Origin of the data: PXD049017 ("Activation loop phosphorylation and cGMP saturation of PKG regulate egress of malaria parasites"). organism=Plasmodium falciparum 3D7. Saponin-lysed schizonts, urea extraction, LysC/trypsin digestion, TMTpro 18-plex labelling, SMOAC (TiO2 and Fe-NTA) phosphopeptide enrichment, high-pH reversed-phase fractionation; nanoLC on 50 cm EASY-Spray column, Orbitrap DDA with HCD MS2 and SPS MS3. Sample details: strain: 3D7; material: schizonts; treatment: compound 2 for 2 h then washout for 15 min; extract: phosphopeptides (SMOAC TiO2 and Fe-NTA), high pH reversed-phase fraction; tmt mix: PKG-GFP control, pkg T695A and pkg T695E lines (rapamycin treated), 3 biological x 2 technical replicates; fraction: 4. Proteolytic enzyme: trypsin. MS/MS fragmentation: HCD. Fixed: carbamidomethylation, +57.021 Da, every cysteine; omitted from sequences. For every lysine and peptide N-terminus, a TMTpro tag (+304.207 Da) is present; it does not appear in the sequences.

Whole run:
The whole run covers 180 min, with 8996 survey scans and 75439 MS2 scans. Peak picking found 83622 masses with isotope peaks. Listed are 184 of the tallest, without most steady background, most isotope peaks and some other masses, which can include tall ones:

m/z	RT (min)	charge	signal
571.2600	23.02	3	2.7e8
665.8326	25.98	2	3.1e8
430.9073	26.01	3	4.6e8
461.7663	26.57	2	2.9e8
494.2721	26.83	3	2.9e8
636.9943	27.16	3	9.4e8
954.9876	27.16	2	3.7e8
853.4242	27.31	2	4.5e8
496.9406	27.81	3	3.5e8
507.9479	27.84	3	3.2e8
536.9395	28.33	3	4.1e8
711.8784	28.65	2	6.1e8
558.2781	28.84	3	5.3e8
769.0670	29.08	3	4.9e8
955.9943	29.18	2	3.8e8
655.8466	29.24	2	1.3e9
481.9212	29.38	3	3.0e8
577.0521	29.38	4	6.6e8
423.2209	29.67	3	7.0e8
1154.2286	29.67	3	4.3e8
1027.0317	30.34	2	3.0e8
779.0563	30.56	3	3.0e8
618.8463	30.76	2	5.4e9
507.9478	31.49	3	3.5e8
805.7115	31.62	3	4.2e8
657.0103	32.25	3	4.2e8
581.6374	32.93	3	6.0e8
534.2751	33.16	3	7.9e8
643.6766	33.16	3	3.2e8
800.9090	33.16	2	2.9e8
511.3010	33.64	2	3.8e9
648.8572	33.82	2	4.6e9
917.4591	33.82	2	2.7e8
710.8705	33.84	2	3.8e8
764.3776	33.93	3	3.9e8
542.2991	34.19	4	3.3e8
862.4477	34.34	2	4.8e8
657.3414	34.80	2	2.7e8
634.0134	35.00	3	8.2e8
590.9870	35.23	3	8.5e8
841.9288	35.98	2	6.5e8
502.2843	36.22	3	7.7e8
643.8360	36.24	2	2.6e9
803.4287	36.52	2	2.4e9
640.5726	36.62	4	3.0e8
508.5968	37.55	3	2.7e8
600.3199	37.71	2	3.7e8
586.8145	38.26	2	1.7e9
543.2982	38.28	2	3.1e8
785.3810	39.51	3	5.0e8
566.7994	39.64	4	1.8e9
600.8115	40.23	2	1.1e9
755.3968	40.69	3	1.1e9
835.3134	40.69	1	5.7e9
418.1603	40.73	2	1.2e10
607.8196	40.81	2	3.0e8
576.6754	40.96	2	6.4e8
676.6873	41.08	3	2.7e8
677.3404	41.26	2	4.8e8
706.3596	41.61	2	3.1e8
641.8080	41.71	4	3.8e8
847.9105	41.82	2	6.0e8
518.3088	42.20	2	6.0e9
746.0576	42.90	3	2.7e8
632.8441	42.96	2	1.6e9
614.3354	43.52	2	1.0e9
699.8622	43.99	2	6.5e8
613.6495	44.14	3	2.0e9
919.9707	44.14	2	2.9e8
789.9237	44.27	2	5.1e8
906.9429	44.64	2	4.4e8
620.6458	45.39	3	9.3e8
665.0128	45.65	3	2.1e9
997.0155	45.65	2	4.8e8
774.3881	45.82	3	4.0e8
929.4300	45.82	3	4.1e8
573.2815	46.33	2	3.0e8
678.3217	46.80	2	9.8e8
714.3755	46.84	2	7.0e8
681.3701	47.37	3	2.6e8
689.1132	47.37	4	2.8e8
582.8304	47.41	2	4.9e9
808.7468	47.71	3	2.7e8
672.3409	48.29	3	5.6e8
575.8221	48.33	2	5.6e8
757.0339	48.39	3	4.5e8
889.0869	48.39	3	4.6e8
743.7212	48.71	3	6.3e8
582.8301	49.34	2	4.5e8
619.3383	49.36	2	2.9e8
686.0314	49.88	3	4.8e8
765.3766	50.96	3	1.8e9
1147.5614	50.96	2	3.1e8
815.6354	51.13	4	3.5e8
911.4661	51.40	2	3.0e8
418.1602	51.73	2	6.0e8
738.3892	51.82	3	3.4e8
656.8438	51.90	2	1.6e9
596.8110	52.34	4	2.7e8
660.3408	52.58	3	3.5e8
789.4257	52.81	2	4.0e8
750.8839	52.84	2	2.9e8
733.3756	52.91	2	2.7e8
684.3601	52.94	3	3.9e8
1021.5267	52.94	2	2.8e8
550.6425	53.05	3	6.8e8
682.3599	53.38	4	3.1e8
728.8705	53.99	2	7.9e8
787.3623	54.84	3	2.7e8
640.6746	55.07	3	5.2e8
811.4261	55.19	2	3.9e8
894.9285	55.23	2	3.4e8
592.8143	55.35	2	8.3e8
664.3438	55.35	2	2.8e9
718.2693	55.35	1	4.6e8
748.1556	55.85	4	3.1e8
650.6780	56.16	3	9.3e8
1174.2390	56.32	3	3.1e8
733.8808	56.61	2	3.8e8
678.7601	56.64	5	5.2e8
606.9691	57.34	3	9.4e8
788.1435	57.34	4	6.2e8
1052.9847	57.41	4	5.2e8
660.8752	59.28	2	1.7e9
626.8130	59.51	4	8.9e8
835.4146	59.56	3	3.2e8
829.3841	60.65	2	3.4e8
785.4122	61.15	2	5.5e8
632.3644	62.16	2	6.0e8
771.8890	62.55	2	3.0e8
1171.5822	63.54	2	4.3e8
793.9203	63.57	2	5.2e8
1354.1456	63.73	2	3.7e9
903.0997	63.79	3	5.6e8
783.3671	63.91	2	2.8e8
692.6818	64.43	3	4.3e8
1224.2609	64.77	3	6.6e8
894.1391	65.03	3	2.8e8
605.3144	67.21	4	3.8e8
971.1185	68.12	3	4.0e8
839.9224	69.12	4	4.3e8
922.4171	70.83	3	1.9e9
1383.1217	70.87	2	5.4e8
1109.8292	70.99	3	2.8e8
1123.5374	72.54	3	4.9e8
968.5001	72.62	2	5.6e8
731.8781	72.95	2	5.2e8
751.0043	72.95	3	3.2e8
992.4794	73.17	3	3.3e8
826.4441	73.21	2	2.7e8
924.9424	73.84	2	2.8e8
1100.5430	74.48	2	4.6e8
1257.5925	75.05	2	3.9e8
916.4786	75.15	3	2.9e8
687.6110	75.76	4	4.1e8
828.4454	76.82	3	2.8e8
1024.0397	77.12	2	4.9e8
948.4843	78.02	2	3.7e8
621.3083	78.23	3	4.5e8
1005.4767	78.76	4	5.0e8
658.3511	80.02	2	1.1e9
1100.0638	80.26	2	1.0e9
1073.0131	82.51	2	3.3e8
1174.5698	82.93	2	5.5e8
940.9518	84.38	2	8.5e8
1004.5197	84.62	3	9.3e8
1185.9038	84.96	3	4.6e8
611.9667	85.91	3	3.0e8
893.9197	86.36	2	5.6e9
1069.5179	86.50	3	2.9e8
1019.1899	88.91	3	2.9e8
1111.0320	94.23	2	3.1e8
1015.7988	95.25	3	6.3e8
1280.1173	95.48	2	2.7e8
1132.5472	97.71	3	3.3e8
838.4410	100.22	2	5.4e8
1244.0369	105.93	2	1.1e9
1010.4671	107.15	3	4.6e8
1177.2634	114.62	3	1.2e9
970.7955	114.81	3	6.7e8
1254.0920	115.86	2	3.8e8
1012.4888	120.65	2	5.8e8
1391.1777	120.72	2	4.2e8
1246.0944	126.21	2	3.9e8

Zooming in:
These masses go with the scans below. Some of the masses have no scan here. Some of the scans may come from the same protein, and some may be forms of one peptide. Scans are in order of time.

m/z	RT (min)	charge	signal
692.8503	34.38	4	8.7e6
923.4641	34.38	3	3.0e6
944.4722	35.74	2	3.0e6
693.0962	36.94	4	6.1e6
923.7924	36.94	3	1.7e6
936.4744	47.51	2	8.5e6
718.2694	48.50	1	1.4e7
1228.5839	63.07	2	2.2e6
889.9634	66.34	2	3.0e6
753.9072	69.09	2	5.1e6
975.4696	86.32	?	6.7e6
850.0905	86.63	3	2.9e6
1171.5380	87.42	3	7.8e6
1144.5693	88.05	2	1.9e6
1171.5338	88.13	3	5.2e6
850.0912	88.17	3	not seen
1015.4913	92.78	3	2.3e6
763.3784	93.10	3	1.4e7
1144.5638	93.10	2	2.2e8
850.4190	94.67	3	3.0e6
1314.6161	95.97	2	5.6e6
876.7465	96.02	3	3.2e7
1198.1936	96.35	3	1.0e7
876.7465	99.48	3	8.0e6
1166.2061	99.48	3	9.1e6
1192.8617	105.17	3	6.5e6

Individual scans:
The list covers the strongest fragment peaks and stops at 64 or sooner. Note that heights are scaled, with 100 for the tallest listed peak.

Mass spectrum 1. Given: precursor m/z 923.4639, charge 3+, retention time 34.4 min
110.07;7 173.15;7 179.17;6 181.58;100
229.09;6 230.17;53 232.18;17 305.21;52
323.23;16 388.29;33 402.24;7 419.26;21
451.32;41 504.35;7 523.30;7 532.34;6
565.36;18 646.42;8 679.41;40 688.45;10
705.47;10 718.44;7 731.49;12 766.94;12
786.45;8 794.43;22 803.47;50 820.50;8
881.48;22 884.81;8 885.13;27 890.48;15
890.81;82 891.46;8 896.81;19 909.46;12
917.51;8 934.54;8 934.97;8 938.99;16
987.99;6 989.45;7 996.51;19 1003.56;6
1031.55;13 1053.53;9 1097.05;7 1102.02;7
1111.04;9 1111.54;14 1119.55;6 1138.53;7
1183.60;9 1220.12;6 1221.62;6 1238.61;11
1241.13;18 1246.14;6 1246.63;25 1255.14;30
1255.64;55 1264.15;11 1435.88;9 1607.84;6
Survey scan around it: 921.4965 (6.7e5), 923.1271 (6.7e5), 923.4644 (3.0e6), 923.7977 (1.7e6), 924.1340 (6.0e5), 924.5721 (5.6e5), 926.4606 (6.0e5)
Marked peaks: 451.32 = y1+, 565.36 = y2+, 679.41 = y3+, 794.43 = y4+, 909.46 = y5+, 1138.53 = y7+, 419.26 = b1+, 532.34 = b2+, 688.45 = b3+, 803.47 = b4+, 402.24 = b4++, 917.51 = b5+, 1031.55 = b6+, 786.45 = b4-NH3+, 766.94 = b8-H3PO4++, 881.48 = b10-H3PO4++, 938.99 = b11-H3PO4++, 996.51 = b12-H3PO4++, 1053.53 = b13-H3PO4++, 504.35 = a2+, 1003.56 = a6+, 890.81 = precursor-H3PO4+++, 305.21 = tag ion
Leading candidate: NIRDNNKS[+79.9663]NDDDNNK
P(correct): 99%
Source protein: Mannose-6-phosphate isomerase, putative (PF3D7_0801800, Q8IAL6)

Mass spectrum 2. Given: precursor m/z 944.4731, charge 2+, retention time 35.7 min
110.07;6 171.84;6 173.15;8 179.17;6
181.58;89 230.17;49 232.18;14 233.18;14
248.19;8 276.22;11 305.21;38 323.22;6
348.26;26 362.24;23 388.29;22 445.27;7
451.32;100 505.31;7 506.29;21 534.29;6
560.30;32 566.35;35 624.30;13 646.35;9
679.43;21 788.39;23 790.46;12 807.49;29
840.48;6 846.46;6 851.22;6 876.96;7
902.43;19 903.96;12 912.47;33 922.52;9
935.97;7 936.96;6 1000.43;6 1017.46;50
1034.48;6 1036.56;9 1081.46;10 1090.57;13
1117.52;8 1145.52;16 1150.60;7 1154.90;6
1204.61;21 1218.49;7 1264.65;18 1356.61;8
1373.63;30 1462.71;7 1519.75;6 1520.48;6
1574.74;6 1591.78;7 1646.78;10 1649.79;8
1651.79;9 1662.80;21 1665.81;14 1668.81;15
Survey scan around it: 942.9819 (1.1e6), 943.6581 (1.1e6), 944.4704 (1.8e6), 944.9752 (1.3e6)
Marked peaks: 451.32 = y1+, 566.35 = y2+, 679.43 = y3+, 807.49 = y4+, 922.52 = y5+, 1036.56 = y6+, 1150.60 = y7+, 1264.65 = y8+, 362.24 = b1+, 624.30 = b3+, 1081.46 = b7+, 790.46 = y4-NH3+, 1462.71 = y10-CH4SO+, 445.27 = b2-CH4SO+, 560.30 = b3-CH4SO+, 788.39 = b5-CH4SO+, 902.43 = b6-CH4SO+, 1017.46 = b7-CH4SO+, 1145.52 = b8-CH4SO+, 1373.63 = b10-CH4SO+, 912.47 = precursor-CH4SO++, 935.97 = precursor-NH3++, 305.21 = tag ion
Leading candidate: GM[+15.9949]DNNNDQLDK
P(correct): 99%
Source protein: Mannose-6-phosphate isomerase, putative (PF3D7_0801800, Q8IAL6)

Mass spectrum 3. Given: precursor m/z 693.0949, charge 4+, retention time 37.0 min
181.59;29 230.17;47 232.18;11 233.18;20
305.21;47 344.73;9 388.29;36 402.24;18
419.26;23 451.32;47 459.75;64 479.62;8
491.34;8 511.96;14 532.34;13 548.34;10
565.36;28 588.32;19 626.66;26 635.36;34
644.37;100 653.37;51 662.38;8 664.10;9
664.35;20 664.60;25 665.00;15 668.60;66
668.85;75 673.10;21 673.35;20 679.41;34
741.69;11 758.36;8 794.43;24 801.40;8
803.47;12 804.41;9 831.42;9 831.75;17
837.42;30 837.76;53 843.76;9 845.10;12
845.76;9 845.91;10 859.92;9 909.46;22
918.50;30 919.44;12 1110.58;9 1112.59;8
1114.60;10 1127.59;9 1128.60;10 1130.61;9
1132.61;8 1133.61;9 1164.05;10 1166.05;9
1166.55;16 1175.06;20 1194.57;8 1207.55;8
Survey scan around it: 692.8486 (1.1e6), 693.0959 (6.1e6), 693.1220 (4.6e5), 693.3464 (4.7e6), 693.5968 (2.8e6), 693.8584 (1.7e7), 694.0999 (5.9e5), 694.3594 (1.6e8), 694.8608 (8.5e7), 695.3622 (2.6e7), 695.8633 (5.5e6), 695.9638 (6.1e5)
Relative to scan 1, the neutral mass is about 0.98 Da heavier. The peaks in common include that scan's b2+, b4+, b4++, y1+, y2+, y3+, y4+ and y5+. Shifted by that mass: scan 1's b5+ to 918.50.
Marked peaks: 451.32 = y1+, 565.36 = y2+, 679.41 = y3+, 794.43 = y4+, 909.46 = y5+, 419.26 = b1+, 532.34 = b2+, 344.73 = b3++, 803.47 = b4+, 402.24 = b4++, 918.50 = b5+, 459.75 = b5++, 548.34 = y2-NH3+, 662.38 = y3-NH3+, 1207.55 = y8-H3PO4+, 668.60 = precursor-H3PO4++++, 305.21 = tag ion, 668.85 = precursor-H3PO4++++ isotope
Leading candidate: NIRDN[+0.9840]NKS[+79.9663]NDDDNNK
P(correct): 90%
Source protein: Mannose-6-phosphate isomerase, putative (PF3D7_0801800, Q8IAL6)

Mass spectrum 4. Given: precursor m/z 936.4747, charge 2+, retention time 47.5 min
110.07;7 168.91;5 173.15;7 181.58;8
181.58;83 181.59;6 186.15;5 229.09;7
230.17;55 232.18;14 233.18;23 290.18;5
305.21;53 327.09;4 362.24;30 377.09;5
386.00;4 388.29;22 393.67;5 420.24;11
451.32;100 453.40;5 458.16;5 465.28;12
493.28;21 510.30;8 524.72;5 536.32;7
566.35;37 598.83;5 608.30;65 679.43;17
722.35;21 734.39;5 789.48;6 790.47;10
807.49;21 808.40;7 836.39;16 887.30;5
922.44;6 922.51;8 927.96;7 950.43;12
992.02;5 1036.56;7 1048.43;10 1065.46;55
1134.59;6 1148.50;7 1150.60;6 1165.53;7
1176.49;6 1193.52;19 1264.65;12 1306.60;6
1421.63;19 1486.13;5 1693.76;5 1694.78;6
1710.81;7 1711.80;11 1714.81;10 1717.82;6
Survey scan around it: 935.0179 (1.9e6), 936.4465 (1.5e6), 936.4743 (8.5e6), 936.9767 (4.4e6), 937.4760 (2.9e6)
Against scan 2, this peptide measures about 16.00 Da lighter. Recurring here: that scan's y1+, y2+, y3+, y4+, y5+, y6+, y7+ and y8+. Moved by the same mass: that scan's b3+ to 608.30, b7+ to 1065.46.
Marked peaks: 451.32 = y1+, 566.35 = y2+, 679.43 = y3+, 807.49 = y4+, 922.51 = y5+, 1036.56 = y6+, 1150.60 = y7+, 1264.65 = y8+, 362.24 = b1+, 493.28 = b2+, 608.30 = b3+, 722.35 = b4+, 836.39 = b5+, 950.43 = b6+, 1065.46 = b7+, 1193.52 = b8+, 1306.60 = b9+, 1421.63 = b10+, 789.48 = y4-H2O+, 790.47 = y4-NH3+, 1048.43 = b7-NH3+, 1176.49 = b8-NH3+, 465.28 = a2+, 808.40 = a5+, 922.44 = a6+, 1165.53 = a8+, 927.96 = precursor-NH3++, 229.09 = NN internal, 458.16 = DNNN internal, 305.21 = tag ion
Leading candidate: GMDNNNDQLDK
P(correct): 99%
Source protein: Mannose-6-phosphate isomerase, putative (PF3D7_0801800, Q8IAL6)

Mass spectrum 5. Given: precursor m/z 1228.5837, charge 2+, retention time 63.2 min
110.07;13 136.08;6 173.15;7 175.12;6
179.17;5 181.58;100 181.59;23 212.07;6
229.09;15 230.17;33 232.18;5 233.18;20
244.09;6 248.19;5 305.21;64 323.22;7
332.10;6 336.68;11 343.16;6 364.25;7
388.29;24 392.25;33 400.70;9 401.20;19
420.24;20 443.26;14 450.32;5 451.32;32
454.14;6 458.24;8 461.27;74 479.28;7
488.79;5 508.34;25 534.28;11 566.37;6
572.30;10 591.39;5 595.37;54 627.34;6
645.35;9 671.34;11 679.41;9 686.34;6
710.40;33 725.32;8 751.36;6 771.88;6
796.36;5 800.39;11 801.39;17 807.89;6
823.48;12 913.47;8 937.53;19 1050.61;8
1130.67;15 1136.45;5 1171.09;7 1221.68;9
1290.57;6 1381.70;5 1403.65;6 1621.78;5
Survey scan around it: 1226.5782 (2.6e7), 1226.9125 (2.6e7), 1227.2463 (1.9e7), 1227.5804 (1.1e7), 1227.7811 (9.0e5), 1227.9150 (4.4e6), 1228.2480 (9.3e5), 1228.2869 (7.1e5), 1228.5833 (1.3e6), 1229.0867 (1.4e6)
Marked peaks: 451.32 = y1+, 508.34 = y2+, 595.37 = y3+, 710.40 = y4+, 823.48 = y5+, 937.53 = y6+, 1050.61 = y7+, 1221.68 = y9+, 1381.70 = y10+, 392.25 = b1+, 461.27 = b2-H3PO4+, 645.35 = b4-H3PO4+, 725.32 = b4-H2O+, 796.36 = b5-H2O+, 364.25 = a1+, 332.10 = CGN internal, 343.16 = NID internal, 305.21 = tag ion
Leading candidate: SS[+79.9663]PSASSSCGNINIDSGK
P(correct): 80%
Other possibilities: SSPS[+79.9663]ASSSCGNINIDSGK (10%)
These differ only in where the modification sits.
Source protein: Mannose-6-phosphate isomerase, putative (PF3D7_0801800, Q8IAL6)

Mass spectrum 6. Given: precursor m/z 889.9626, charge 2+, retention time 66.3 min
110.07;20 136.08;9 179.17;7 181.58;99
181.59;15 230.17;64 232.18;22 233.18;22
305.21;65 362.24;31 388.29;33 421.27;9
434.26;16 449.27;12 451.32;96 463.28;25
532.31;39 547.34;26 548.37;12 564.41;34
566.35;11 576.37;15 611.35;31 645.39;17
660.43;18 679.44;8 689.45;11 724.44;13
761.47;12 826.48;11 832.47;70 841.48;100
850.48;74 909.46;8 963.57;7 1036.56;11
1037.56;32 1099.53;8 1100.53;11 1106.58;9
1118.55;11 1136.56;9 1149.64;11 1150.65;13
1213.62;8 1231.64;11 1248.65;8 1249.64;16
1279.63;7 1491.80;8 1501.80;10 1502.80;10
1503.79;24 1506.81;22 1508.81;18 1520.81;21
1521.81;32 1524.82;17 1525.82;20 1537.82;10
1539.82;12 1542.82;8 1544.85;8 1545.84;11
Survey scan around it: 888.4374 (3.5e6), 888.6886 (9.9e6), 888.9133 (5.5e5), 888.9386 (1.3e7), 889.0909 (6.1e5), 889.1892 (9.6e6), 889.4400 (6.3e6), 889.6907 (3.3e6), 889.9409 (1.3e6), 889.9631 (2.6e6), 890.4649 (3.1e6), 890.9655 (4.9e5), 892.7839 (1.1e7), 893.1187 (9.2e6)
Marked peaks: 451.32 = y1+, 564.41 = y2+, 679.44 = y3+, 1036.56 = y7+, 1149.64 = y8+, 362.24 = b1+, 449.27 = b2+, 532.31 = b3-H3PO4+, 645.39 = b4-H3PO4+, 421.27 = a2+, 305.21 = tag ion, 1150.65 = y8+ isotope
Leading candidate: GST[+79.9663]LGGENDLK
P(correct): 90%
Source protein: Mannose-6-phosphate isomerase, putative (PF3D7_0801800, Q8IAL6)

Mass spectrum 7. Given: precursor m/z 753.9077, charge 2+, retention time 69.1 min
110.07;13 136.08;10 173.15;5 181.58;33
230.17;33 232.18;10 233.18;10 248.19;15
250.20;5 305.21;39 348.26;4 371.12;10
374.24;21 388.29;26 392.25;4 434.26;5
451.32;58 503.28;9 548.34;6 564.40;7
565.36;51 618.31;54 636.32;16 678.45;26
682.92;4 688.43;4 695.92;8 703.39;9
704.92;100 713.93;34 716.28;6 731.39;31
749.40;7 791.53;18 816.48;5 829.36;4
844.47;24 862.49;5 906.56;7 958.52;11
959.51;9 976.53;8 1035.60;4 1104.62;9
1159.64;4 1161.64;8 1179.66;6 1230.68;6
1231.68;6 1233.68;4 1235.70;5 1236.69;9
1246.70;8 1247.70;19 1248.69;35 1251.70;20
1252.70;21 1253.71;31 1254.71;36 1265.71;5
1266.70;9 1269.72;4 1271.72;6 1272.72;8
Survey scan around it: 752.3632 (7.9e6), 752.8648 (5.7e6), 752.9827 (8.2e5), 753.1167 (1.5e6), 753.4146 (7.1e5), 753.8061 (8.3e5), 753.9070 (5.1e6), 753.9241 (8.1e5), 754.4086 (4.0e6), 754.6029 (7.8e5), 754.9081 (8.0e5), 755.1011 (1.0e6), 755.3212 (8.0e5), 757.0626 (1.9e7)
Marked peaks: 451.32 = y1+, 565.36 = y2+, 678.45 = y3+, 791.53 = y4+, 906.56 = y5+, 1035.60 = y6+, 716.28 = b3+, 829.36 = b4+, 548.34 = y2-NH3+, 503.28 = b2-H3PO4+, 618.31 = b3-H3PO4+, 731.39 = b4-H3PO4+, 844.47 = b5-H3PO4+, 958.52 = b6-H3PO4+, 704.92 = precursor-H3PO4++, 305.21 = tag ion
Leading candidate: S[+79.9663]EDIINK
P(correct): 85%
Other possibilities: S[+79.9663]EDILNK (10%)
The sequence fits with Ile and with Leu.
Source protein: Mannose-6-phosphate isomerase, putative (PF3D7_0801800, Q8IAL6)

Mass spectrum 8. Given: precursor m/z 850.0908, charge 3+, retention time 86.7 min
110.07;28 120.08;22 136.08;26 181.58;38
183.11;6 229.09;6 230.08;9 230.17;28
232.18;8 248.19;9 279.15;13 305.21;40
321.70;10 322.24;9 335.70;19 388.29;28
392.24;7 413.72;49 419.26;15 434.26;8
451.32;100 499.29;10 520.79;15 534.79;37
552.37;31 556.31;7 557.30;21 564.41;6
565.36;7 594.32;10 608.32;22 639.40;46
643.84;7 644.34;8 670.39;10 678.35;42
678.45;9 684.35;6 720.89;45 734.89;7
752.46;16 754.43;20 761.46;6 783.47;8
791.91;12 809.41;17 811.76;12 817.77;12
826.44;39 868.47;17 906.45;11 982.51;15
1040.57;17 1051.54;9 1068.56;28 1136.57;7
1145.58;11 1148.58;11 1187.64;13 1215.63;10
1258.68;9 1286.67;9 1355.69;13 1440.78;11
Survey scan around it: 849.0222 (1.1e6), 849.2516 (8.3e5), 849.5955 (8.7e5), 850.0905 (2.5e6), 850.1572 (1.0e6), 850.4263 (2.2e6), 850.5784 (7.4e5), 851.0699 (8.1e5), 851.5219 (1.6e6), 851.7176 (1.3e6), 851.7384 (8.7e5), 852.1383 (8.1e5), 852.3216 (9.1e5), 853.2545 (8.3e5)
Marked peaks: 451.32 = y1+, 552.37 = y2+, 639.40 = y3+, 754.43 = y4+, 868.47 = y5+, 982.51 = y6+, 826.44 = b4+, 413.72 = b4++, 1068.56 = b6+, 534.79 = b6++, 1215.63 = b7+, 608.32 = b7++, 1286.67 = b8+, 643.84 = b8++, 809.41 = b4-NH3+, 1051.54 = b6-NH3+, 1355.69 = b9-H3PO4+, 678.35 = b9-H3PO4++, 734.89 = b10-H3PO4++, 791.91 = b11-H3PO4++, 906.45 = b13-H3PO4++, 1040.57 = a6+, 1187.64 = a7+, 1258.68 = a8+, 229.09 = NN internal, 230.08 = ND internal, 120.08 = immonium F, 136.08 = immonium Y, 305.21 = tag ion, 644.34 = b8++ isotope
Leading candidate: RYSDIEFAS[+79.9663]LNNDSTK
P(correct): 99%
Source protein: Mannose-6-phosphate isomerase, putative (PF3D7_0801800, Q8IAL6)

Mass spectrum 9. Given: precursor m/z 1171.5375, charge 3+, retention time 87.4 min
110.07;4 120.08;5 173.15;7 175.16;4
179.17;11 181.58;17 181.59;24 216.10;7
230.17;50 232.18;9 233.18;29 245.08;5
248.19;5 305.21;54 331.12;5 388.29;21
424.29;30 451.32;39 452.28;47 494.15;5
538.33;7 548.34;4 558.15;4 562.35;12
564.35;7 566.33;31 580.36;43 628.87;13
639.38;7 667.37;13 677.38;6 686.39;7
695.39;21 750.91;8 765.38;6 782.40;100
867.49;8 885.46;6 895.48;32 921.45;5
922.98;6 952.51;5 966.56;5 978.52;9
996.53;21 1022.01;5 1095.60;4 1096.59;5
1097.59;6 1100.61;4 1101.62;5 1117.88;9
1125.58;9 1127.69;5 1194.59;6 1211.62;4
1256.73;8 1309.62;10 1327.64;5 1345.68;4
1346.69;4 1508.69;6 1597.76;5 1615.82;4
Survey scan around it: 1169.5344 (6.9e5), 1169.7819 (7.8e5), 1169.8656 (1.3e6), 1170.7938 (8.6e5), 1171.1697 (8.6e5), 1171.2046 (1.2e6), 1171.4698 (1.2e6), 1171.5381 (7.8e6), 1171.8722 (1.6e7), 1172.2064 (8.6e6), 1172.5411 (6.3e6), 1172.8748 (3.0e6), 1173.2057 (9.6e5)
Marked peaks: 451.32 = y1+, 580.36 = y2+, 695.39 = y3+, 1127.69 = y4+, 564.35 = y4++, 1256.73 = y5+, 628.87 = y5++, 686.39 = y6++, 750.91 = y7++, 1615.82 = y8+, 452.28 = b1+, 566.33 = b2+, 667.37 = b3+, 782.40 = b4+, 895.48 = b5+, 996.53 = b6+, 1125.58 = b7+, 562.35 = y2-H2O+, 677.38 = y3-H2O+, 765.38 = b4-NH3+, 978.52 = b6-H2O+, 1194.59 = b8-H3PO4+, 1309.62 = b9-H3PO4+, 424.29 = a1+, 538.33 = a2+, 639.38 = a3+, 867.49 = a5+, 216.10 = NT internal, 245.08 = DE internal, 331.12 = NTD internal, 548.34 = KD internal, 120.08 = immonium F, 305.21 = tag ion
Leading candidate: FNTDLTES[+79.9663]DM[+15.9949]DEVDEDEKDEK
P(correct): 99%
Source protein: Mannose-6-phosphate isomerase, putative (PF3D7_0801800, Q8IAL6)

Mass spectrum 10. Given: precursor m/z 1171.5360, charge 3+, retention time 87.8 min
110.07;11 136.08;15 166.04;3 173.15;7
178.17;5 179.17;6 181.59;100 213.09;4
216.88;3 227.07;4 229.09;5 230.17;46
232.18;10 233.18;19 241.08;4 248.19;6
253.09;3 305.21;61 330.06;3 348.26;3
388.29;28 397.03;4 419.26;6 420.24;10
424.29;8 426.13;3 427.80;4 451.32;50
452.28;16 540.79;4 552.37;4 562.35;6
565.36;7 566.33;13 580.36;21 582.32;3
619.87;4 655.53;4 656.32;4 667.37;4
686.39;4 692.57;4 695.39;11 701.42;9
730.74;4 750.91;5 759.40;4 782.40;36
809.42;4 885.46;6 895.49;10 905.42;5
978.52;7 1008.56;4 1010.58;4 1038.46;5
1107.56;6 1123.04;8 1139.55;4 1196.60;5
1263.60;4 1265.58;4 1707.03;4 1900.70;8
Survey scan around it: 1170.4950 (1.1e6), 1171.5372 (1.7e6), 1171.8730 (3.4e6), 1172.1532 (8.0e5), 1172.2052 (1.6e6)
The same precursor as scan 9 and at about the same time. A modification may sit on another residue here, which would move the fragments between the two sites. The peaks in common include scan 9's b3+, b4+, b5+, y1+, y2+, y3+, y6++ and y7++.
Marked peaks: 451.32 = y1+, 580.36 = y2+, 695.39 = y3+, 686.39 = y6++, 750.91 = y7++, 452.28 = b1+, 566.33 = b2+, 667.37 = b3+, 782.40 = b4+, 895.49 = b5+, 562.35 = y2-H2O+, 619.87 = y5-H2O++, 978.52 = b6-H3PO4+, 1107.56 = b7-H3PO4+, 424.29 = a1+, 305.21 = tag ion
Leading candidate: FNTDLT[+79.9663]ESDM[+15.9949]DEVDEDEKDEK
P(correct): 60%
Other possibilities: FNTDLTES[+79.9663]DM[+15.9949]DEVDEDEKDEK (35%)
These differ only in where the modification sits.
Source protein: Mannose-6-phosphate isomerase, putative (PF3D7_0801800, Q8IAL6)

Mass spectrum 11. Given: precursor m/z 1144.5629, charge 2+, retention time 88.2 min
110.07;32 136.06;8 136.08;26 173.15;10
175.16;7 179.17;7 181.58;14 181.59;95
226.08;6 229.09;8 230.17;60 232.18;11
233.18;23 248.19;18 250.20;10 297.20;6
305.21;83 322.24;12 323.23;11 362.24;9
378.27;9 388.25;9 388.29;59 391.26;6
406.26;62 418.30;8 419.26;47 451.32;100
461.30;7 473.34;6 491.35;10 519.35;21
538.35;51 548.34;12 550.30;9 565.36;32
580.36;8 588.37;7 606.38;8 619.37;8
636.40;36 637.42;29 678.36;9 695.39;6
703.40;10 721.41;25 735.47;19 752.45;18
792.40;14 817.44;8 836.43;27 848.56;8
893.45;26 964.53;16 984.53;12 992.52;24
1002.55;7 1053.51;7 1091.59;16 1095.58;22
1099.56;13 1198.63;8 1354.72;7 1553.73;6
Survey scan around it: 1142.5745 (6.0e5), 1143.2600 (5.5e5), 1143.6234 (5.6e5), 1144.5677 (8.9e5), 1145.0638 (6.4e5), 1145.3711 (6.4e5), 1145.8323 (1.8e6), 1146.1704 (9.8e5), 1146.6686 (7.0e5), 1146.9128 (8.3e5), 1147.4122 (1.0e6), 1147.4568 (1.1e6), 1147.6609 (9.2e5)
Marked peaks: 451.32 = y1+, 538.35 = y2+, 637.42 = y3+, 752.45 = y4+, 406.26 = b1+, 519.35 = b2+, 606.38 = b3+, 721.41 = b4+, 836.43 = b5+, 893.45 = b6+, 992.52 = b7+, 1091.59 = b8+, 984.53 = y6-H3PO4+, 1099.56 = y7-H3PO4+, 1198.63 = y8-H3PO4+, 1354.72 = y10-H3PO4+, 588.37 = b3-H2O+, 703.40 = b4-H2O+, 1553.73 = b12-H3PO4+, 378.27 = a1+, 491.35 = a2+, 964.53 = a7+, 1095.58 = precursor-H3PO4++, 136.08 = immonium Y, 305.21 = tag ion
Leading candidate: TISDDGVVDS[+79.9663]YDVSK
P(correct): 99%
Source protein: Mannose-6-phosphate isomerase, putative (PF3D7_0801800, Q8IAL6)

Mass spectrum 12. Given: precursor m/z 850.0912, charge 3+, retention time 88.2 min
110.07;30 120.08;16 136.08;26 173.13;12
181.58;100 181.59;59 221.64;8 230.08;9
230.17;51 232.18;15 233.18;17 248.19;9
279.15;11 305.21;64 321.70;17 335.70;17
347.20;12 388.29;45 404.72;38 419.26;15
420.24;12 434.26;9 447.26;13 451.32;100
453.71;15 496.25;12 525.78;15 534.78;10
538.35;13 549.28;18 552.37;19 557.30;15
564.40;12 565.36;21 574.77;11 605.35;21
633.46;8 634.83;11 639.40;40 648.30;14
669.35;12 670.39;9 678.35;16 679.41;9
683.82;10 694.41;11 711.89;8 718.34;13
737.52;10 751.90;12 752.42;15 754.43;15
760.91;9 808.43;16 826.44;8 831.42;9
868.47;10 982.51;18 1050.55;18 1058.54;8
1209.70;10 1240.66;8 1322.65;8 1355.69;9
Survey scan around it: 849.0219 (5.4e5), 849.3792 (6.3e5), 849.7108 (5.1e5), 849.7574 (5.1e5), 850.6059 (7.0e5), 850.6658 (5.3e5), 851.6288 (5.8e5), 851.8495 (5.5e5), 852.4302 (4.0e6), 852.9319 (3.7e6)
The same precursor as scan 8. A modification may sit on another residue here, which would move the fragments between the two sites. Recurring here: that scan's y1+, y2+, y3+, y4+, y5+ and y6+.
Marked peaks: 451.32 = y1+, 552.37 = y2+, 639.40 = y3+, 754.43 = y4+, 868.47 = y5+, 982.51 = y6+, 453.71 = b4++, 574.77 = b6++, 648.30 = b7++, 683.82 = b8++, 347.20 = b3-H3PO4++, 808.43 = b4-H3PO4+, 404.72 = b4-H3PO4++, 1050.55 = b6-H3PO4+, 525.78 = b6-H3PO4++, 634.83 = b8-H3PO4++, 1355.69 = b9-H3PO4+, 678.35 = b9-H3PO4++, 718.34 = b9-H2O++, 120.08 = immonium F, 136.08 = immonium Y, 305.21 = tag ion
Leading candidate: RYS[+79.9663]DIEFASLNNDSTK
P(correct): 99%
Source protein: Mannose-6-phosphate isomerase, putative (PF3D7_0801800, Q8IAL6)

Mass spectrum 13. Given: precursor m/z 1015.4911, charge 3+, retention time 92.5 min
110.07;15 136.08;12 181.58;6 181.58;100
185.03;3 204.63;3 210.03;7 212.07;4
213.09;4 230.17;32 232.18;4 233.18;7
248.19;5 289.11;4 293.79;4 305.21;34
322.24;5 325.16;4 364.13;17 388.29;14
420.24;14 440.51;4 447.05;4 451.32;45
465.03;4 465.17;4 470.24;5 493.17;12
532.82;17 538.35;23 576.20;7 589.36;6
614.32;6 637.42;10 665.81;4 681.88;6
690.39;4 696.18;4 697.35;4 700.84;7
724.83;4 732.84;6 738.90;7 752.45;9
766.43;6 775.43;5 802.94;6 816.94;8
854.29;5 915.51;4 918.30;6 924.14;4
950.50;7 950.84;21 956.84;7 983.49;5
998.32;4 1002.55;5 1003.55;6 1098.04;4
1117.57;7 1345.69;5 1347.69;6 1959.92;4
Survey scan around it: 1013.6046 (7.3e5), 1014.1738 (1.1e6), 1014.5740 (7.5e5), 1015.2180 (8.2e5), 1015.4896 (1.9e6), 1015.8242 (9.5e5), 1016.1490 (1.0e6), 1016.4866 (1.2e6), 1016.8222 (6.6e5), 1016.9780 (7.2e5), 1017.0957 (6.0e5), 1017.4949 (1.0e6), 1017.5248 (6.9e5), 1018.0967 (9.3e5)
Compared with scan 11, the neutral mass is about 756.34 Da heavier. Shared peaks include scan 11's y1+, y2+, y3+ and y4+.
Marked peaks: 451.32 = y1+, 538.35 = y2+, 637.42 = y3+, 752.45 = y4+, 915.51 = y5+, 1002.55 = y6+, 1117.57 = y7+, 420.24 = b1+, 532.82 = b4-H3PO4++, 589.36 = b5-H3PO4++, 136.08 = immonium Y, 305.21 = tag ion, 1003.55 = y6+ isotope
Leading candidate: DEKT[+79.9663]IS[+79.9663]DDGVVDSYDVSK
P(correct): 95%
Source protein: Mannose-6-phosphate isomerase, putative (PF3D7_0801800, Q8IAL6)

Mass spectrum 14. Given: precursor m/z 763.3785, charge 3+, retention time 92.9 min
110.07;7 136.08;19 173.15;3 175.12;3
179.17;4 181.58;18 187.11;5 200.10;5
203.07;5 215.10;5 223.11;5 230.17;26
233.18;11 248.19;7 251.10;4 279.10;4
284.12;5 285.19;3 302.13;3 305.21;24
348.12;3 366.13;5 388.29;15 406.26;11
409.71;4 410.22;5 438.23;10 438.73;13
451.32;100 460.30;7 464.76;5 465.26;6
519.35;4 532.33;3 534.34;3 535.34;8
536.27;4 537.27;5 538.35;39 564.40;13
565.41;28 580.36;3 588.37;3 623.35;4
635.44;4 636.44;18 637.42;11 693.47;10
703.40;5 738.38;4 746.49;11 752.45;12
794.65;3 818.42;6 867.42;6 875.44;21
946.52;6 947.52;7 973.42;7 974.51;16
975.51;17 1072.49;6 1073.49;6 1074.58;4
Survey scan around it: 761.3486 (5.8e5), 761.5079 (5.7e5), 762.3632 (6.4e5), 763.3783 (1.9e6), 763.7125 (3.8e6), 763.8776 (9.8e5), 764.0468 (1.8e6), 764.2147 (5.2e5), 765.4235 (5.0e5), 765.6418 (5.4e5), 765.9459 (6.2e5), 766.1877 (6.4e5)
Same neutral mass as scan 11, in a different charge state, but 5 min later. A modification may sit on another residue here, which would move the fragments between the two sites. Shared peaks include scan 11's b1+, b2+, y1+, y2+, y3+ and y4+.
Marked peaks: 451.32 = y1+, 538.35 = y2+, 637.42 = y3+, 752.45 = y4+, 406.26 = b1+, 519.35 = b2+, 973.42 = b6+, 1072.49 = b7+, 588.37 = b3-H3PO4+, 703.40 = b4-H3PO4+, 818.42 = b5-H3PO4+, 875.44 = b6-H3PO4+, 974.51 = b7-H3PO4+, 187.11 = VS internal, 203.07 = DS internal, 215.10 = VD internal, 223.11 = SY-CO internal, 251.10 = SY internal, 279.10 = YD internal, 284.12 = VDS-H2O internal, 302.13 = VDS internal, 348.12 = DSY-H2O internal, 366.13 = DSY internal, 136.08 = immonium Y, 305.21 = tag ion, 975.51 = b7-H3PO4+ isotope, 1073.49 = b7+ isotope
Leading candidate: TIS[+79.9663]DDGVVDSYDVSK
P(correct): 99%
Source protein: Mannose-6-phosphate isomerase, putative (PF3D7_0801800, Q8IAL6)

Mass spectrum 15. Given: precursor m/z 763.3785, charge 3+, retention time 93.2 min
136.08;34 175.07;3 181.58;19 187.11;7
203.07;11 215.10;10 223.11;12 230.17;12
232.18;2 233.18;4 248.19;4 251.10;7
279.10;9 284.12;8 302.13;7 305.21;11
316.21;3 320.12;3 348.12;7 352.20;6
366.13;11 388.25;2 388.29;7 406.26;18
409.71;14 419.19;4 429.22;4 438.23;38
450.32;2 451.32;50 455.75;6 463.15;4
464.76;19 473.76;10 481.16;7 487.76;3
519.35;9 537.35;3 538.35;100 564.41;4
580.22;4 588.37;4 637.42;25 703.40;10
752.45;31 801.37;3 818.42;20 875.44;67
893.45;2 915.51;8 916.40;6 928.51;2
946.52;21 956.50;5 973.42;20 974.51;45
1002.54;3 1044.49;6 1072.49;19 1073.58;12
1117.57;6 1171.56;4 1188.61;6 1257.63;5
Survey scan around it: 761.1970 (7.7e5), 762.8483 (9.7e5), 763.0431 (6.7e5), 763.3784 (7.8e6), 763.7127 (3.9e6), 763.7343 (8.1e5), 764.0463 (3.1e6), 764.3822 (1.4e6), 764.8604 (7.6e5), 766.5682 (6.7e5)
Same precursor as scan 14 and at about the same time. The peaks in common include that scan's b1+, b2+, b6+, b7+, y1+, y2+, y3+ and y4+.
Marked peaks: 451.32 = y1+, 538.35 = y2+, 637.42 = y3+, 752.45 = y4+, 915.51 = y5+, 1002.54 = y6+, 1117.57 = y7+, 406.26 = b1+, 519.35 = b2+, 801.37 = b4+, 916.40 = b5+, 973.42 = b6+, 1072.49 = b7+, 1171.56 = b8+, 588.37 = b3-H3PO4+, 703.40 = b4-H3PO4+, 818.42 = b5-H3PO4+, 875.44 = b6-H3PO4+, 974.51 = b7-H3PO4+, 1073.58 = b8-H3PO4+, 1188.61 = b9-H3PO4+, 1044.49 = a7+, 175.07 = DS-CO internal, 187.11 = VS internal, 203.07 = DS internal, 215.10 = VD internal, 223.11 = SY-CO internal, 251.10 = SY internal, 279.10 = YD internal, 284.12 = VDS-H2O internal, 302.13 = VDS internal, 348.12 = DSY-H2O internal, 366.13 = DSY internal, 481.16 = DSYD internal, 136.08 = immonium Y, 305.21 = tag ion
Leading candidate: TIS[+79.9663]DDGVVDSYDVSK
P(correct): 99%
Source protein: Mannose-6-phosphate isomerase, putative (PF3D7_0801800, Q8IAL6)

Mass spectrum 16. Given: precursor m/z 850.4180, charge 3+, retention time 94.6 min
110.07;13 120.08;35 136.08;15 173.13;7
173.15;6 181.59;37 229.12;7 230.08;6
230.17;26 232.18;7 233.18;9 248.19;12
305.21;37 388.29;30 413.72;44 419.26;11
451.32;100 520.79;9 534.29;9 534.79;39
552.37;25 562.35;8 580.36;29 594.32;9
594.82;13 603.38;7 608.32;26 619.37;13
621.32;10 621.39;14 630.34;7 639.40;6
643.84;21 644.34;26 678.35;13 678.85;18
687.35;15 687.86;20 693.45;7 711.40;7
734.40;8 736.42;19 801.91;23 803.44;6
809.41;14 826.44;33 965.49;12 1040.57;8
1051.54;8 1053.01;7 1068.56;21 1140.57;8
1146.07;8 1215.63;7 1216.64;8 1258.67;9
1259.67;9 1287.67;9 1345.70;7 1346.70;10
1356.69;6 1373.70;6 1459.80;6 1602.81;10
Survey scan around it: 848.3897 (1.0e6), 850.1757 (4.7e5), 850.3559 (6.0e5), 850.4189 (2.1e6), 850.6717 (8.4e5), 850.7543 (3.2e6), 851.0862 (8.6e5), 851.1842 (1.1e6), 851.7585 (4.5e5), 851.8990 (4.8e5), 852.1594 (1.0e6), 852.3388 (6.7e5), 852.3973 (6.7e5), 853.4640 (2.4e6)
Relative to scan 8, this peptide measures about 0.98 Da heavier. The peaks in common include that scan's b4++, b6+, b6++, b7+, b7++, b8++, y1+ and y2+.
Marked peaks: 451.32 = y1+, 552.37 = y2+, 826.44 = b4+, 413.72 = b4++, 1068.56 = b6+, 534.79 = b6++, 1215.63 = b7+, 608.32 = b7++, 643.84 = b8++, 1373.70 = b9+, 687.35 = b9++, 621.39 = y3-H3PO4+, 736.42 = y4-H3PO4+, 965.49 = y6-H3PO4+, 809.41 = b4-NH3+, 1051.54 = b6-NH3+, 678.35 = b9-H2O++, 1040.57 = a6+, 1345.70 = a9+, 229.12 = DI internal, 230.08 = NN[+0.9840] internal, 120.08 = immonium F, 136.08 = immonium Y, 305.21 = tag ion, 644.34 = b8++ isotope, 678.85 = b9-H2O++ isotope, 687.86 = b9++ isotope, 1216.64 = b7+ isotope, 1346.70 = a9+ isotope
Leading candidate: RYSDIEFASLNN[+0.9840]DS[+79.9663]TK
P(correct): 75%
Other possibilities: RYSDIEFASLN[+0.9840]NDS[+79.9663]TK (15%)
Source protein: Mannose-6-phosphate isomerase, putative (PF3D7_0801800, Q8IAL6)

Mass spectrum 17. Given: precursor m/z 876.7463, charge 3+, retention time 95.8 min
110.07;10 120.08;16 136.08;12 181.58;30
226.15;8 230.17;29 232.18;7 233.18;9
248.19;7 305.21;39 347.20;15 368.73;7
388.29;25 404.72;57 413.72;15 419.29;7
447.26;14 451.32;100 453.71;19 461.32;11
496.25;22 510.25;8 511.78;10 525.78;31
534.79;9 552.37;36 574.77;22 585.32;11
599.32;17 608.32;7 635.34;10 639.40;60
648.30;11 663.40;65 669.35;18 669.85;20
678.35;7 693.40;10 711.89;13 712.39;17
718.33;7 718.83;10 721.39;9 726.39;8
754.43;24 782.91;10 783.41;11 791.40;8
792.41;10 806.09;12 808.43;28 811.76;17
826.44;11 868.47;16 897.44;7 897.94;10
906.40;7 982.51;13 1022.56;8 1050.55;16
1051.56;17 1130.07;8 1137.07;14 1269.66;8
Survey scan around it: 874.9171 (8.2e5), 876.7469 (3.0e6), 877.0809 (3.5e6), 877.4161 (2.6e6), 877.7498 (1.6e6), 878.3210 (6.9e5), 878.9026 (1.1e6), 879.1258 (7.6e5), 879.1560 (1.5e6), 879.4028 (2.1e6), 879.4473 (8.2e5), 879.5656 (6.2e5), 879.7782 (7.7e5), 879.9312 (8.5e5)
Against scan 12, this peptide measures about 79.97 Da heavier. Recurring here: that scan's b6++, b7++, y1+, y2+, y3+, y4+, y5+ and y6+.
Marked peaks: 451.32 = y1+, 552.37 = y2+, 639.40 = y3+, 754.43 = y4+, 868.47 = y5+, 982.51 = y6+, 461.32 = b1+, 906.40 = b4+, 453.71 = b4++, 510.25 = b5++, 574.77 = b6++, 648.30 = b7++, 693.40 = b3-H3PO4+, 347.20 = b3-H3PO4++, 808.43 = b4-H3PO4+, 404.72 = b4-H3PO4++, 1050.55 = b6-H3PO4+, 525.78 = b6-H3PO4++, 599.32 = b7-H3PO4++, 718.33 = b9-H3PO4++, 120.08 = immonium F, 136.08 = immonium Y, 305.21 = tag ion, 718.83 = b9-H3PO4++ isotope, 1051.56 = b6-H3PO4+ isotope
Leading candidate: RYS[+79.9663]DIEFAS[+79.9663]LNNDSTK
P(correct): 99%
Source protein: Mannose-6-phosphate isomerase, putative (PF3D7_0801800, Q8IAL6)

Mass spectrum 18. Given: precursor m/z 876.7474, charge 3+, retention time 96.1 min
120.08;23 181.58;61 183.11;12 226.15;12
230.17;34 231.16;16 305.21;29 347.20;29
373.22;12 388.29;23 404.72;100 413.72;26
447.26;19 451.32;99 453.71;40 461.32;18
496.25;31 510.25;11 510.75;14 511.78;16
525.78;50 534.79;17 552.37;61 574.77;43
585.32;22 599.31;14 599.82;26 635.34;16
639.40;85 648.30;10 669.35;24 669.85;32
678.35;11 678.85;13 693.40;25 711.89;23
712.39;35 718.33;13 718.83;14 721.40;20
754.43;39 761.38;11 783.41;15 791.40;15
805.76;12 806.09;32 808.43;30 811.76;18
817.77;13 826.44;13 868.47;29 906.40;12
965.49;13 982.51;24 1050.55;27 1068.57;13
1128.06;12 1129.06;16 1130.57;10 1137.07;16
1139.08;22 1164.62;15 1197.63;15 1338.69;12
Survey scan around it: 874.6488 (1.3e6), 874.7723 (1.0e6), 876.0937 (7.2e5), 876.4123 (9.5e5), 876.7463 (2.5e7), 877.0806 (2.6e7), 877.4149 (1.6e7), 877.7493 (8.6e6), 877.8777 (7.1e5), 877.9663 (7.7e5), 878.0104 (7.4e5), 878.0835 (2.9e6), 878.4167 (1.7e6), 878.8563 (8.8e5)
Same precursor as scan 17 and at about the same time. Recurring here: that scan's b6++, b7++, y1+, y2+, y3+, y4+, y5+ and y6+.
Marked peaks: 451.32 = y1+, 552.37 = y2+, 639.40 = y3+, 754.43 = y4+, 868.47 = y5+, 982.51 = y6+, 461.32 = b1+, 231.16 = b1++, 906.40 = b4+, 453.71 = b4++, 510.25 = b5++, 574.77 = b6++, 648.30 = b7++, 965.49 = y6-NH3+, 1164.62 = y8-H3PO4+, 693.40 = b3-H3PO4+, 347.20 = b3-H3PO4++, 808.43 = b4-H3PO4+, 404.72 = b4-H3PO4++, 1050.55 = b6-H3PO4+, 525.78 = b6-H3PO4++, 1197.63 = b7-H3PO4+, 599.31 = b7-H3PO4++, 718.33 = b9-H3PO4++, 120.08 = immonium F, 305.21 = tag ion, 510.75 = b5++ isotope, 718.83 = b9-H3PO4++ isotope
Leading candidate: RYS[+79.9663]DIEFAS[+79.9663]LNNDSTK
P(correct): 99%
Source protein: Mannose-6-phosphate isomerase, putative (PF3D7_0801800, Q8IAL6)

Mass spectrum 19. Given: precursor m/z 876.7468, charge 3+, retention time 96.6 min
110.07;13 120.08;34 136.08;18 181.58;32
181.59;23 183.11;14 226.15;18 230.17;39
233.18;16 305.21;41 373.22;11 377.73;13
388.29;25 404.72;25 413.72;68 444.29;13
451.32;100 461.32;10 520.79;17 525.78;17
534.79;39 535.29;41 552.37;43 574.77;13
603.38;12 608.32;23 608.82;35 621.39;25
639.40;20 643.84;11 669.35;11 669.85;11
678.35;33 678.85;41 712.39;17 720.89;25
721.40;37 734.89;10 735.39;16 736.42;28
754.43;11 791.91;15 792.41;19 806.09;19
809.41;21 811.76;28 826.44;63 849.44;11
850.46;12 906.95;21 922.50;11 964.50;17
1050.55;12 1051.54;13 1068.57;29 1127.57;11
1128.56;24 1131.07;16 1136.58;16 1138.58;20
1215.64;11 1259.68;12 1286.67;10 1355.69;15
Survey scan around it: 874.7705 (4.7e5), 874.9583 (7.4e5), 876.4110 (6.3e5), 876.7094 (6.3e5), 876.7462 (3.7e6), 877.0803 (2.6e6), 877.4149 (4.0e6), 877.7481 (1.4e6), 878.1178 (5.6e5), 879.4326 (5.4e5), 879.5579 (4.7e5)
Same precursor as scan 17. A modification may sit on another residue here, which would move the fragments between the two sites. Recurring here: that scan's b1+, y1+ and y2+.
Marked peaks: 451.32 = y1+, 552.37 = y2+, 461.32 = b1+, 826.44 = b4+, 413.72 = b4++, 1068.57 = b6+, 534.79 = b6++, 1215.64 = b7+, 608.32 = b7++, 1286.67 = b8+, 643.84 = b8++, 621.39 = y3-H3PO4+, 736.42 = y4-H3PO4+, 850.46 = y5-H3PO4+, 964.50 = y6-H3PO4+, 809.41 = b4-NH3+, 404.72 = b4-H2O++, 922.50 = b5-NH3+, 1050.55 = b6-H2O+, 1051.54 = b6-NH3+, 525.78 = b6-H2O++, 1355.69 = b9-H3PO4+, 678.35 = b9-H3PO4++, 734.89 = b10-H3PO4++, 791.91 = b11-H3PO4++, 120.08 = immonium F, 136.08 = immonium Y, 305.21 = tag ion, 535.29 = b6++ isotope, 678.85 = b9-H3PO4++ isotope, 735.39 = b10-H3PO4++ isotope, 792.41 = b11-H3PO4++ isotope
Leading candidate: RYSDIEFAS[+79.9663]LNNDS[+79.9663]TK
P(correct): 98%
Source protein: Mannose-6-phosphate isomerase, putative (PF3D7_0801800, Q8IAL6)

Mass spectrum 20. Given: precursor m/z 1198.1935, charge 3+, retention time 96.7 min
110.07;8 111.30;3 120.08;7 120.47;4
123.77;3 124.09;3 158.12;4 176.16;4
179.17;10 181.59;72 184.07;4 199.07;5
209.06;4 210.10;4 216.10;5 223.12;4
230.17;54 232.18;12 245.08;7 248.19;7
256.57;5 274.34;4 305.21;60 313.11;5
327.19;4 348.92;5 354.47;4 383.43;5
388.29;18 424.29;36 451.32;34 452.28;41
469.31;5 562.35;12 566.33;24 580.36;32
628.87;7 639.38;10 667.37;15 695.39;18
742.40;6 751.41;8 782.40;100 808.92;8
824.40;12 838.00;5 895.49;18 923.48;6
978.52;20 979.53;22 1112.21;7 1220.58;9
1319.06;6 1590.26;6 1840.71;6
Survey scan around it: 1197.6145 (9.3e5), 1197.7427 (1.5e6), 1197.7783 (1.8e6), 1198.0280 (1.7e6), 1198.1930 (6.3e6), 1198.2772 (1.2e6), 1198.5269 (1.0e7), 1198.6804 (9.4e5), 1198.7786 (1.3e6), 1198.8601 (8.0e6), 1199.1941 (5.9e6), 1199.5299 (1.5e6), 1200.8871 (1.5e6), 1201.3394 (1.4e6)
Compared with scan 9, this peptide measures about 79.97 Da heavier. Recurring here: that scan's b2+, b3+, b4+, b5+, y1+, y2+, y3+ and y5++.
Marked peaks: 451.32 = y1+, 580.36 = y2+, 695.39 = y3+, 628.87 = y5++, 452.28 = b1+, 566.33 = b2+, 667.37 = b3+, 782.40 = b4+, 895.49 = b5+, 562.35 = y2-H2O+, 978.52 = b6-H3PO4+, 424.29 = a1+, 639.38 = a3+, 216.10 = NT internal, 245.08 = DE internal, 120.08 = immonium F, 305.21 = tag ion, 979.53 = b6-H3PO4+ isotope
Leading candidate: FNTDLT[+79.9663]ES[+79.9663]DM[+15.9949]DEVDEDEKDEK
P(correct): 99%
Source protein: Mannose-6-phosphate isomerase, putative (PF3D7_0801800, Q8IAL6)

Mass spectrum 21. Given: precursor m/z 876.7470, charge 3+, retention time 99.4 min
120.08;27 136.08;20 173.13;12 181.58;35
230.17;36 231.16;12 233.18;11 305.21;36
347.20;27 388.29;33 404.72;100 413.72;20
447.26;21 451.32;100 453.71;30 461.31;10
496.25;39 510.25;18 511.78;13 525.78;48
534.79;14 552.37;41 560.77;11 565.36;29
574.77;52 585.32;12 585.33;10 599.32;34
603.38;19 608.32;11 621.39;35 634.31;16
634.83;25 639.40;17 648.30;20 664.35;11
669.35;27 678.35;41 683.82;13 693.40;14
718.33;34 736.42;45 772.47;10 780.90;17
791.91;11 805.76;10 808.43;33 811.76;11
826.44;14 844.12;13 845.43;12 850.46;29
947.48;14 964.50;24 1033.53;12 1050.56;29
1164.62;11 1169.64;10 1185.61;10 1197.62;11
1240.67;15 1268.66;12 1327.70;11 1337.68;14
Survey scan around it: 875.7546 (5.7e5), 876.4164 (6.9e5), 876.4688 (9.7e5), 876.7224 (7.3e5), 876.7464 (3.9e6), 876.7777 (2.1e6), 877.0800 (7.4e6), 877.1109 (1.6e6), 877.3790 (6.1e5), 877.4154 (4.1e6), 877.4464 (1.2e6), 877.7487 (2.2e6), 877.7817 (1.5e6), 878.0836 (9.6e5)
The same precursor as scan 19, but 3 min later. A modification may sit on another residue here, which would move the fragments between the two sites. The peaks in common include that scan's b1+, y1+ and y2+.
Marked peaks: 451.32 = y1+, 552.37 = y2+, 461.31 = b1+, 231.16 = b1++, 453.71 = b4++, 510.25 = b5++, 574.77 = b6++, 648.30 = b7++, 683.82 = b8++, 621.39 = y3-H3PO4+, 736.42 = y4-H3PO4+, 850.46 = y5-H3PO4+, 964.50 = y6-H3PO4+, 1164.62 = y8-H3PO4+, 693.40 = b3-H3PO4+, 347.20 = b3-H3PO4++, 808.43 = b4-H3PO4+, 404.72 = b4-H3PO4++, 1050.56 = b6-H3PO4+, 525.78 = b6-H3PO4++, 1197.62 = b7-H3PO4+, 599.32 = b7-H3PO4++, 1268.66 = b8-H3PO4+, 634.83 = b8-H3PO4++, 678.35 = b9-H3PO4++, 718.33 = b9-H2O++, 791.91 = b11-H3PO4++, 120.08 = immonium F, 136.08 = immonium Y, 305.21 = tag ion
Leading candidate: RYS[+79.9663]DIEFASLNNDS[+79.9663]TK
P(correct): 98%
Source protein: Mannose-6-phosphate isomerase, putative (PF3D7_0801800, Q8IAL6)

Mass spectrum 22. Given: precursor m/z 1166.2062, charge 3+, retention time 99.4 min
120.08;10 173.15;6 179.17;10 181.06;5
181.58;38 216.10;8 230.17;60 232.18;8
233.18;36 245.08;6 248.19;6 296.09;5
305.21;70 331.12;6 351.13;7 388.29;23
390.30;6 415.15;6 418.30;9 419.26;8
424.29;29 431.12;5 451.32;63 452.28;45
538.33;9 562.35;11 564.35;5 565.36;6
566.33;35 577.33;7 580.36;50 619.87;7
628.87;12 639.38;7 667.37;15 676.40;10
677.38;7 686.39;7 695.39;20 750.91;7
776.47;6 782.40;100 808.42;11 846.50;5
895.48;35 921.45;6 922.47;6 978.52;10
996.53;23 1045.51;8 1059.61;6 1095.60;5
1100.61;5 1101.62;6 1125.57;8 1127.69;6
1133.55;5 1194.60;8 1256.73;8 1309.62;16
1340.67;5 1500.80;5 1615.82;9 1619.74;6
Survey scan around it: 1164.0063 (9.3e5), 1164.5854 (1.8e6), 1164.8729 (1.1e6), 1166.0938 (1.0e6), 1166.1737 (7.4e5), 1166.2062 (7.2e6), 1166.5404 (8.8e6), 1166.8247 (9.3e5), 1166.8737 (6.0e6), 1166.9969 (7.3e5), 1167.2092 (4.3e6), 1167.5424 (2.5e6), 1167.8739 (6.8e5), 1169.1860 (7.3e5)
Relative to scan 9, the neutral mass is about 15.99 Da lighter. Shared peaks include that scan's y3+, y4+, y4++, y5+, y5++, y6++, y7++ and y8+.
Marked peaks: 451.32 = y1+, 580.36 = y2+, 695.39 = y3+, 1127.69 = y4+, 564.35 = y4++, 1256.73 = y5+, 628.87 = y5++, 686.39 = y6++, 1500.80 = y7+, 750.91 = y7++, 1615.82 = y8+, 808.42 = y8++, 922.47 = y10++, 1045.51 = y12++, 452.28 = b1+, 566.33 = b2+, 667.37 = b3+, 782.40 = b4+, 895.48 = b5+, 996.53 = b6+, 1125.57 = b7+, 562.35 = y2-H2O+, 677.38 = y3-H2O+, 619.87 = y5-H2O++, 978.52 = b6-H2O+, 1194.60 = b8-H3PO4+, 1309.62 = b9-H3PO4+, 424.29 = a1+, 538.33 = a2+, 639.38 = a3+, 1133.55 = precursor-H3PO4+++, 216.10 = NT internal, 245.08 = DE internal, 331.12 = NTD internal, 120.08 = immonium F, 305.21 = tag ion
Leading candidate: FNTDLTES[+79.9663]DMDEVDEDEKDEK
P(correct): 99%
Source protein: Mannose-6-phosphate isomerase, putative (PF3D7_0801800, Q8IAL6)

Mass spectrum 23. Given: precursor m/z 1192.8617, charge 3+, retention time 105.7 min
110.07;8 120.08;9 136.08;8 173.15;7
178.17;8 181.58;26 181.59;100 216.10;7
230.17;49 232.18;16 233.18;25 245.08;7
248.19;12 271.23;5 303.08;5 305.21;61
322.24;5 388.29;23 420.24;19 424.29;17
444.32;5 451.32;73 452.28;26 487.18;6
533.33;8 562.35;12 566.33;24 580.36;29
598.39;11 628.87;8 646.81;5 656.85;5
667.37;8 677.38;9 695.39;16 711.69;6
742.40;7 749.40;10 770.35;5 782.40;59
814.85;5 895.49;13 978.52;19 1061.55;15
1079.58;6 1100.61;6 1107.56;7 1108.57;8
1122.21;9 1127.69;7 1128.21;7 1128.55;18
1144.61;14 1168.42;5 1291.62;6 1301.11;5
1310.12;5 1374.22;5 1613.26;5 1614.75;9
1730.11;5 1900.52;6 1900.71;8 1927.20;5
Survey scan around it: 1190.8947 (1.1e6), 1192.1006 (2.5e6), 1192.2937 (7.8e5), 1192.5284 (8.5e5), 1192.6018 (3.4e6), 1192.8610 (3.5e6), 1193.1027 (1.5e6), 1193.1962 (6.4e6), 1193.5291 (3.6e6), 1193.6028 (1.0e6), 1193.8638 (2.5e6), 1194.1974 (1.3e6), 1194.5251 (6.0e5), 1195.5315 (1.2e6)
Compared with scan 22, this peptide measures about 79.97 Da heavier. Shared peaks include that scan's b3+, b4+, b5+, y1+, y2+, y3+, y4+ and y5++.
Marked peaks: 451.32 = y1+, 580.36 = y2+, 695.39 = y3+, 1127.69 = y4+, 628.87 = y5++, 452.28 = b1+, 566.33 = b2+, 667.37 = b3+, 782.40 = b4+, 895.49 = b5+, 562.35 = y2-H2O+, 677.38 = y3-H2O+, 978.52 = b6-H3PO4+, 1107.56 = b7-H3PO4+, 424.29 = a1+, 120.08 = immonium F, 305.21 = tag ion, 1108.57 = b7-H3PO4+ isotope
Leading candidate: FNTDLT[+79.9663]ES[+79.9663]DMDEVDEDEKDEK
P(correct): 99%
Source protein: Mannose-6-phosphate isomerase, putative (PF3D7_0801800, Q8IAL6)

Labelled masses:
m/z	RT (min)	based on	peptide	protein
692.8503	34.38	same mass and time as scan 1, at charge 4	NIRDNNKS[+79.9663]NDDDNNK	Mannose-6-phosphate isomerase, putative (Q8IAL6)
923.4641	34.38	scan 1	NIRDNNKS[+79.9663]NDDDNNK	Mannose-6-phosphate isomerase, putative (Q8IAL6)
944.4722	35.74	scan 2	GM[+15.9949]DNNNDQLDK	Mannose-6-phosphate isomerase, putative (Q8IAL6)
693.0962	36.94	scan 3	NIRDN[+0.9840]NKS[+79.9663]NDDDNNK	Mannose-6-phosphate isomerase, putative (Q8IAL6)
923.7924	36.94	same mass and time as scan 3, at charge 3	NIRDN[+0.9840]NKS[+79.9663]NDDDNNK	Mannose-6-phosphate isomerase, putative (Q8IAL6)
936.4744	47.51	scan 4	GMDNNNDQLDK	Mannose-6-phosphate isomerase, putative (Q8IAL6)
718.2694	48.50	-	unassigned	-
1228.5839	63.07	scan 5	SS[+79.9663]PSASSSCGNINIDSGK (site uncertain)	Mannose-6-phosphate isomerase, putative (Q8IAL6)
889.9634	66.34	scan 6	GST[+79.9663]LGGENDLK	Mannose-6-phosphate isomerase, putative (Q8IAL6)
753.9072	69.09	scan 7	S[+79.9663]EDIINK	Mannose-6-phosphate isomerase, putative (Q8IAL6)
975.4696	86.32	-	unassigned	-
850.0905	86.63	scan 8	RYSDIEFAS[+79.9663]LNNDSTK	Mannose-6-phosphate isomerase, putative (Q8IAL6)
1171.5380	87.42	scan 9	FNTDLTES[+79.9663]DM[+15.9949]DEVDEDEKDEK	Mannose-6-phosphate isomerase, putative (Q8IAL6)
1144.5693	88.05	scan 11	TISDDGVVDS[+79.9663]YDVSK	Mannose-6-phosphate isomerase, putative (Q8IAL6)
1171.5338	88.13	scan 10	FNTDLT[+79.9663]ESDM[+15.9949]DEVDEDEKDEK (site uncertain)	Mannose-6-phosphate isomerase, putative (Q8IAL6)
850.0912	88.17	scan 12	RYS[+79.9663]DIEFASLNNDSTK	Mannose-6-phosphate isomerase, putative (Q8IAL6)
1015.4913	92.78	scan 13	DEKT[+79.9663]IS[+79.9663]DDGVVDSYDVSK	Mannose-6-phosphate isomerase, putative (Q8IAL6)
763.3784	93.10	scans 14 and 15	TIS[+79.9663]DDGVVDSYDVSK	Mannose-6-phosphate isomerase, putative (Q8IAL6)
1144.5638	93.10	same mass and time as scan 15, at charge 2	TIS[+79.9663]DDGVVDSYDVSK	Mannose-6-phosphate isomerase, putative (Q8IAL6)
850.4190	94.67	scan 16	RYSDIEFASLNN[+0.9840]DS[+79.9663]TK (uncertain)	Mannose-6-phosphate isomerase, putative (Q8IAL6)
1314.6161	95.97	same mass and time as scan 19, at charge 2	RYSDIEFAS[+79.9663]LNNDS[+79.9663]TK	Mannose-6-phosphate isomerase, putative (Q8IAL6)
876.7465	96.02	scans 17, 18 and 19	RYS[+79.9663]DIEFAS[+79.9663]LNNDSTK	Mannose-6-phosphate isomerase, putative (Q8IAL6)
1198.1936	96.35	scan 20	FNTDLT[+79.9663]ES[+79.9663]DM[+15.9949]DEVDEDEKDEK	Mannose-6-phosphate isomerase, putative (Q8IAL6)
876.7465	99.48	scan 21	RYS[+79.9663]DIEFASLNNDS[+79.9663]TK	Mannose-6-phosphate isomerase, putative (Q8IAL6)
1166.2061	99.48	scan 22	FNTDLTES[+79.9663]DMDEVDEDEKDEK	Mannose-6-phosphate isomerase, putative (Q8IAL6)
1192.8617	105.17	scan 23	FNTDLT[+79.9663]ES[+79.9663]DMDEVDEDEKDEK	Mannose-6-phosphate isomerase, putative (Q8IAL6)

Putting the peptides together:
- Scans 1, 2, 3, 4, 5, 6, 7, 8, 9, 10, 11, 12, 13, 14, 15, 16, 17, 18, 19, 20, 21, 22 and 23: 9 peptides of Mannose-6-phosphate isomerase, putative (PF3D7_0801800, Q8IAL6). These scans cover residues 111-125, 199-205, 212-238, 461-478, 585-620 and 634-644 of its 1011 residues.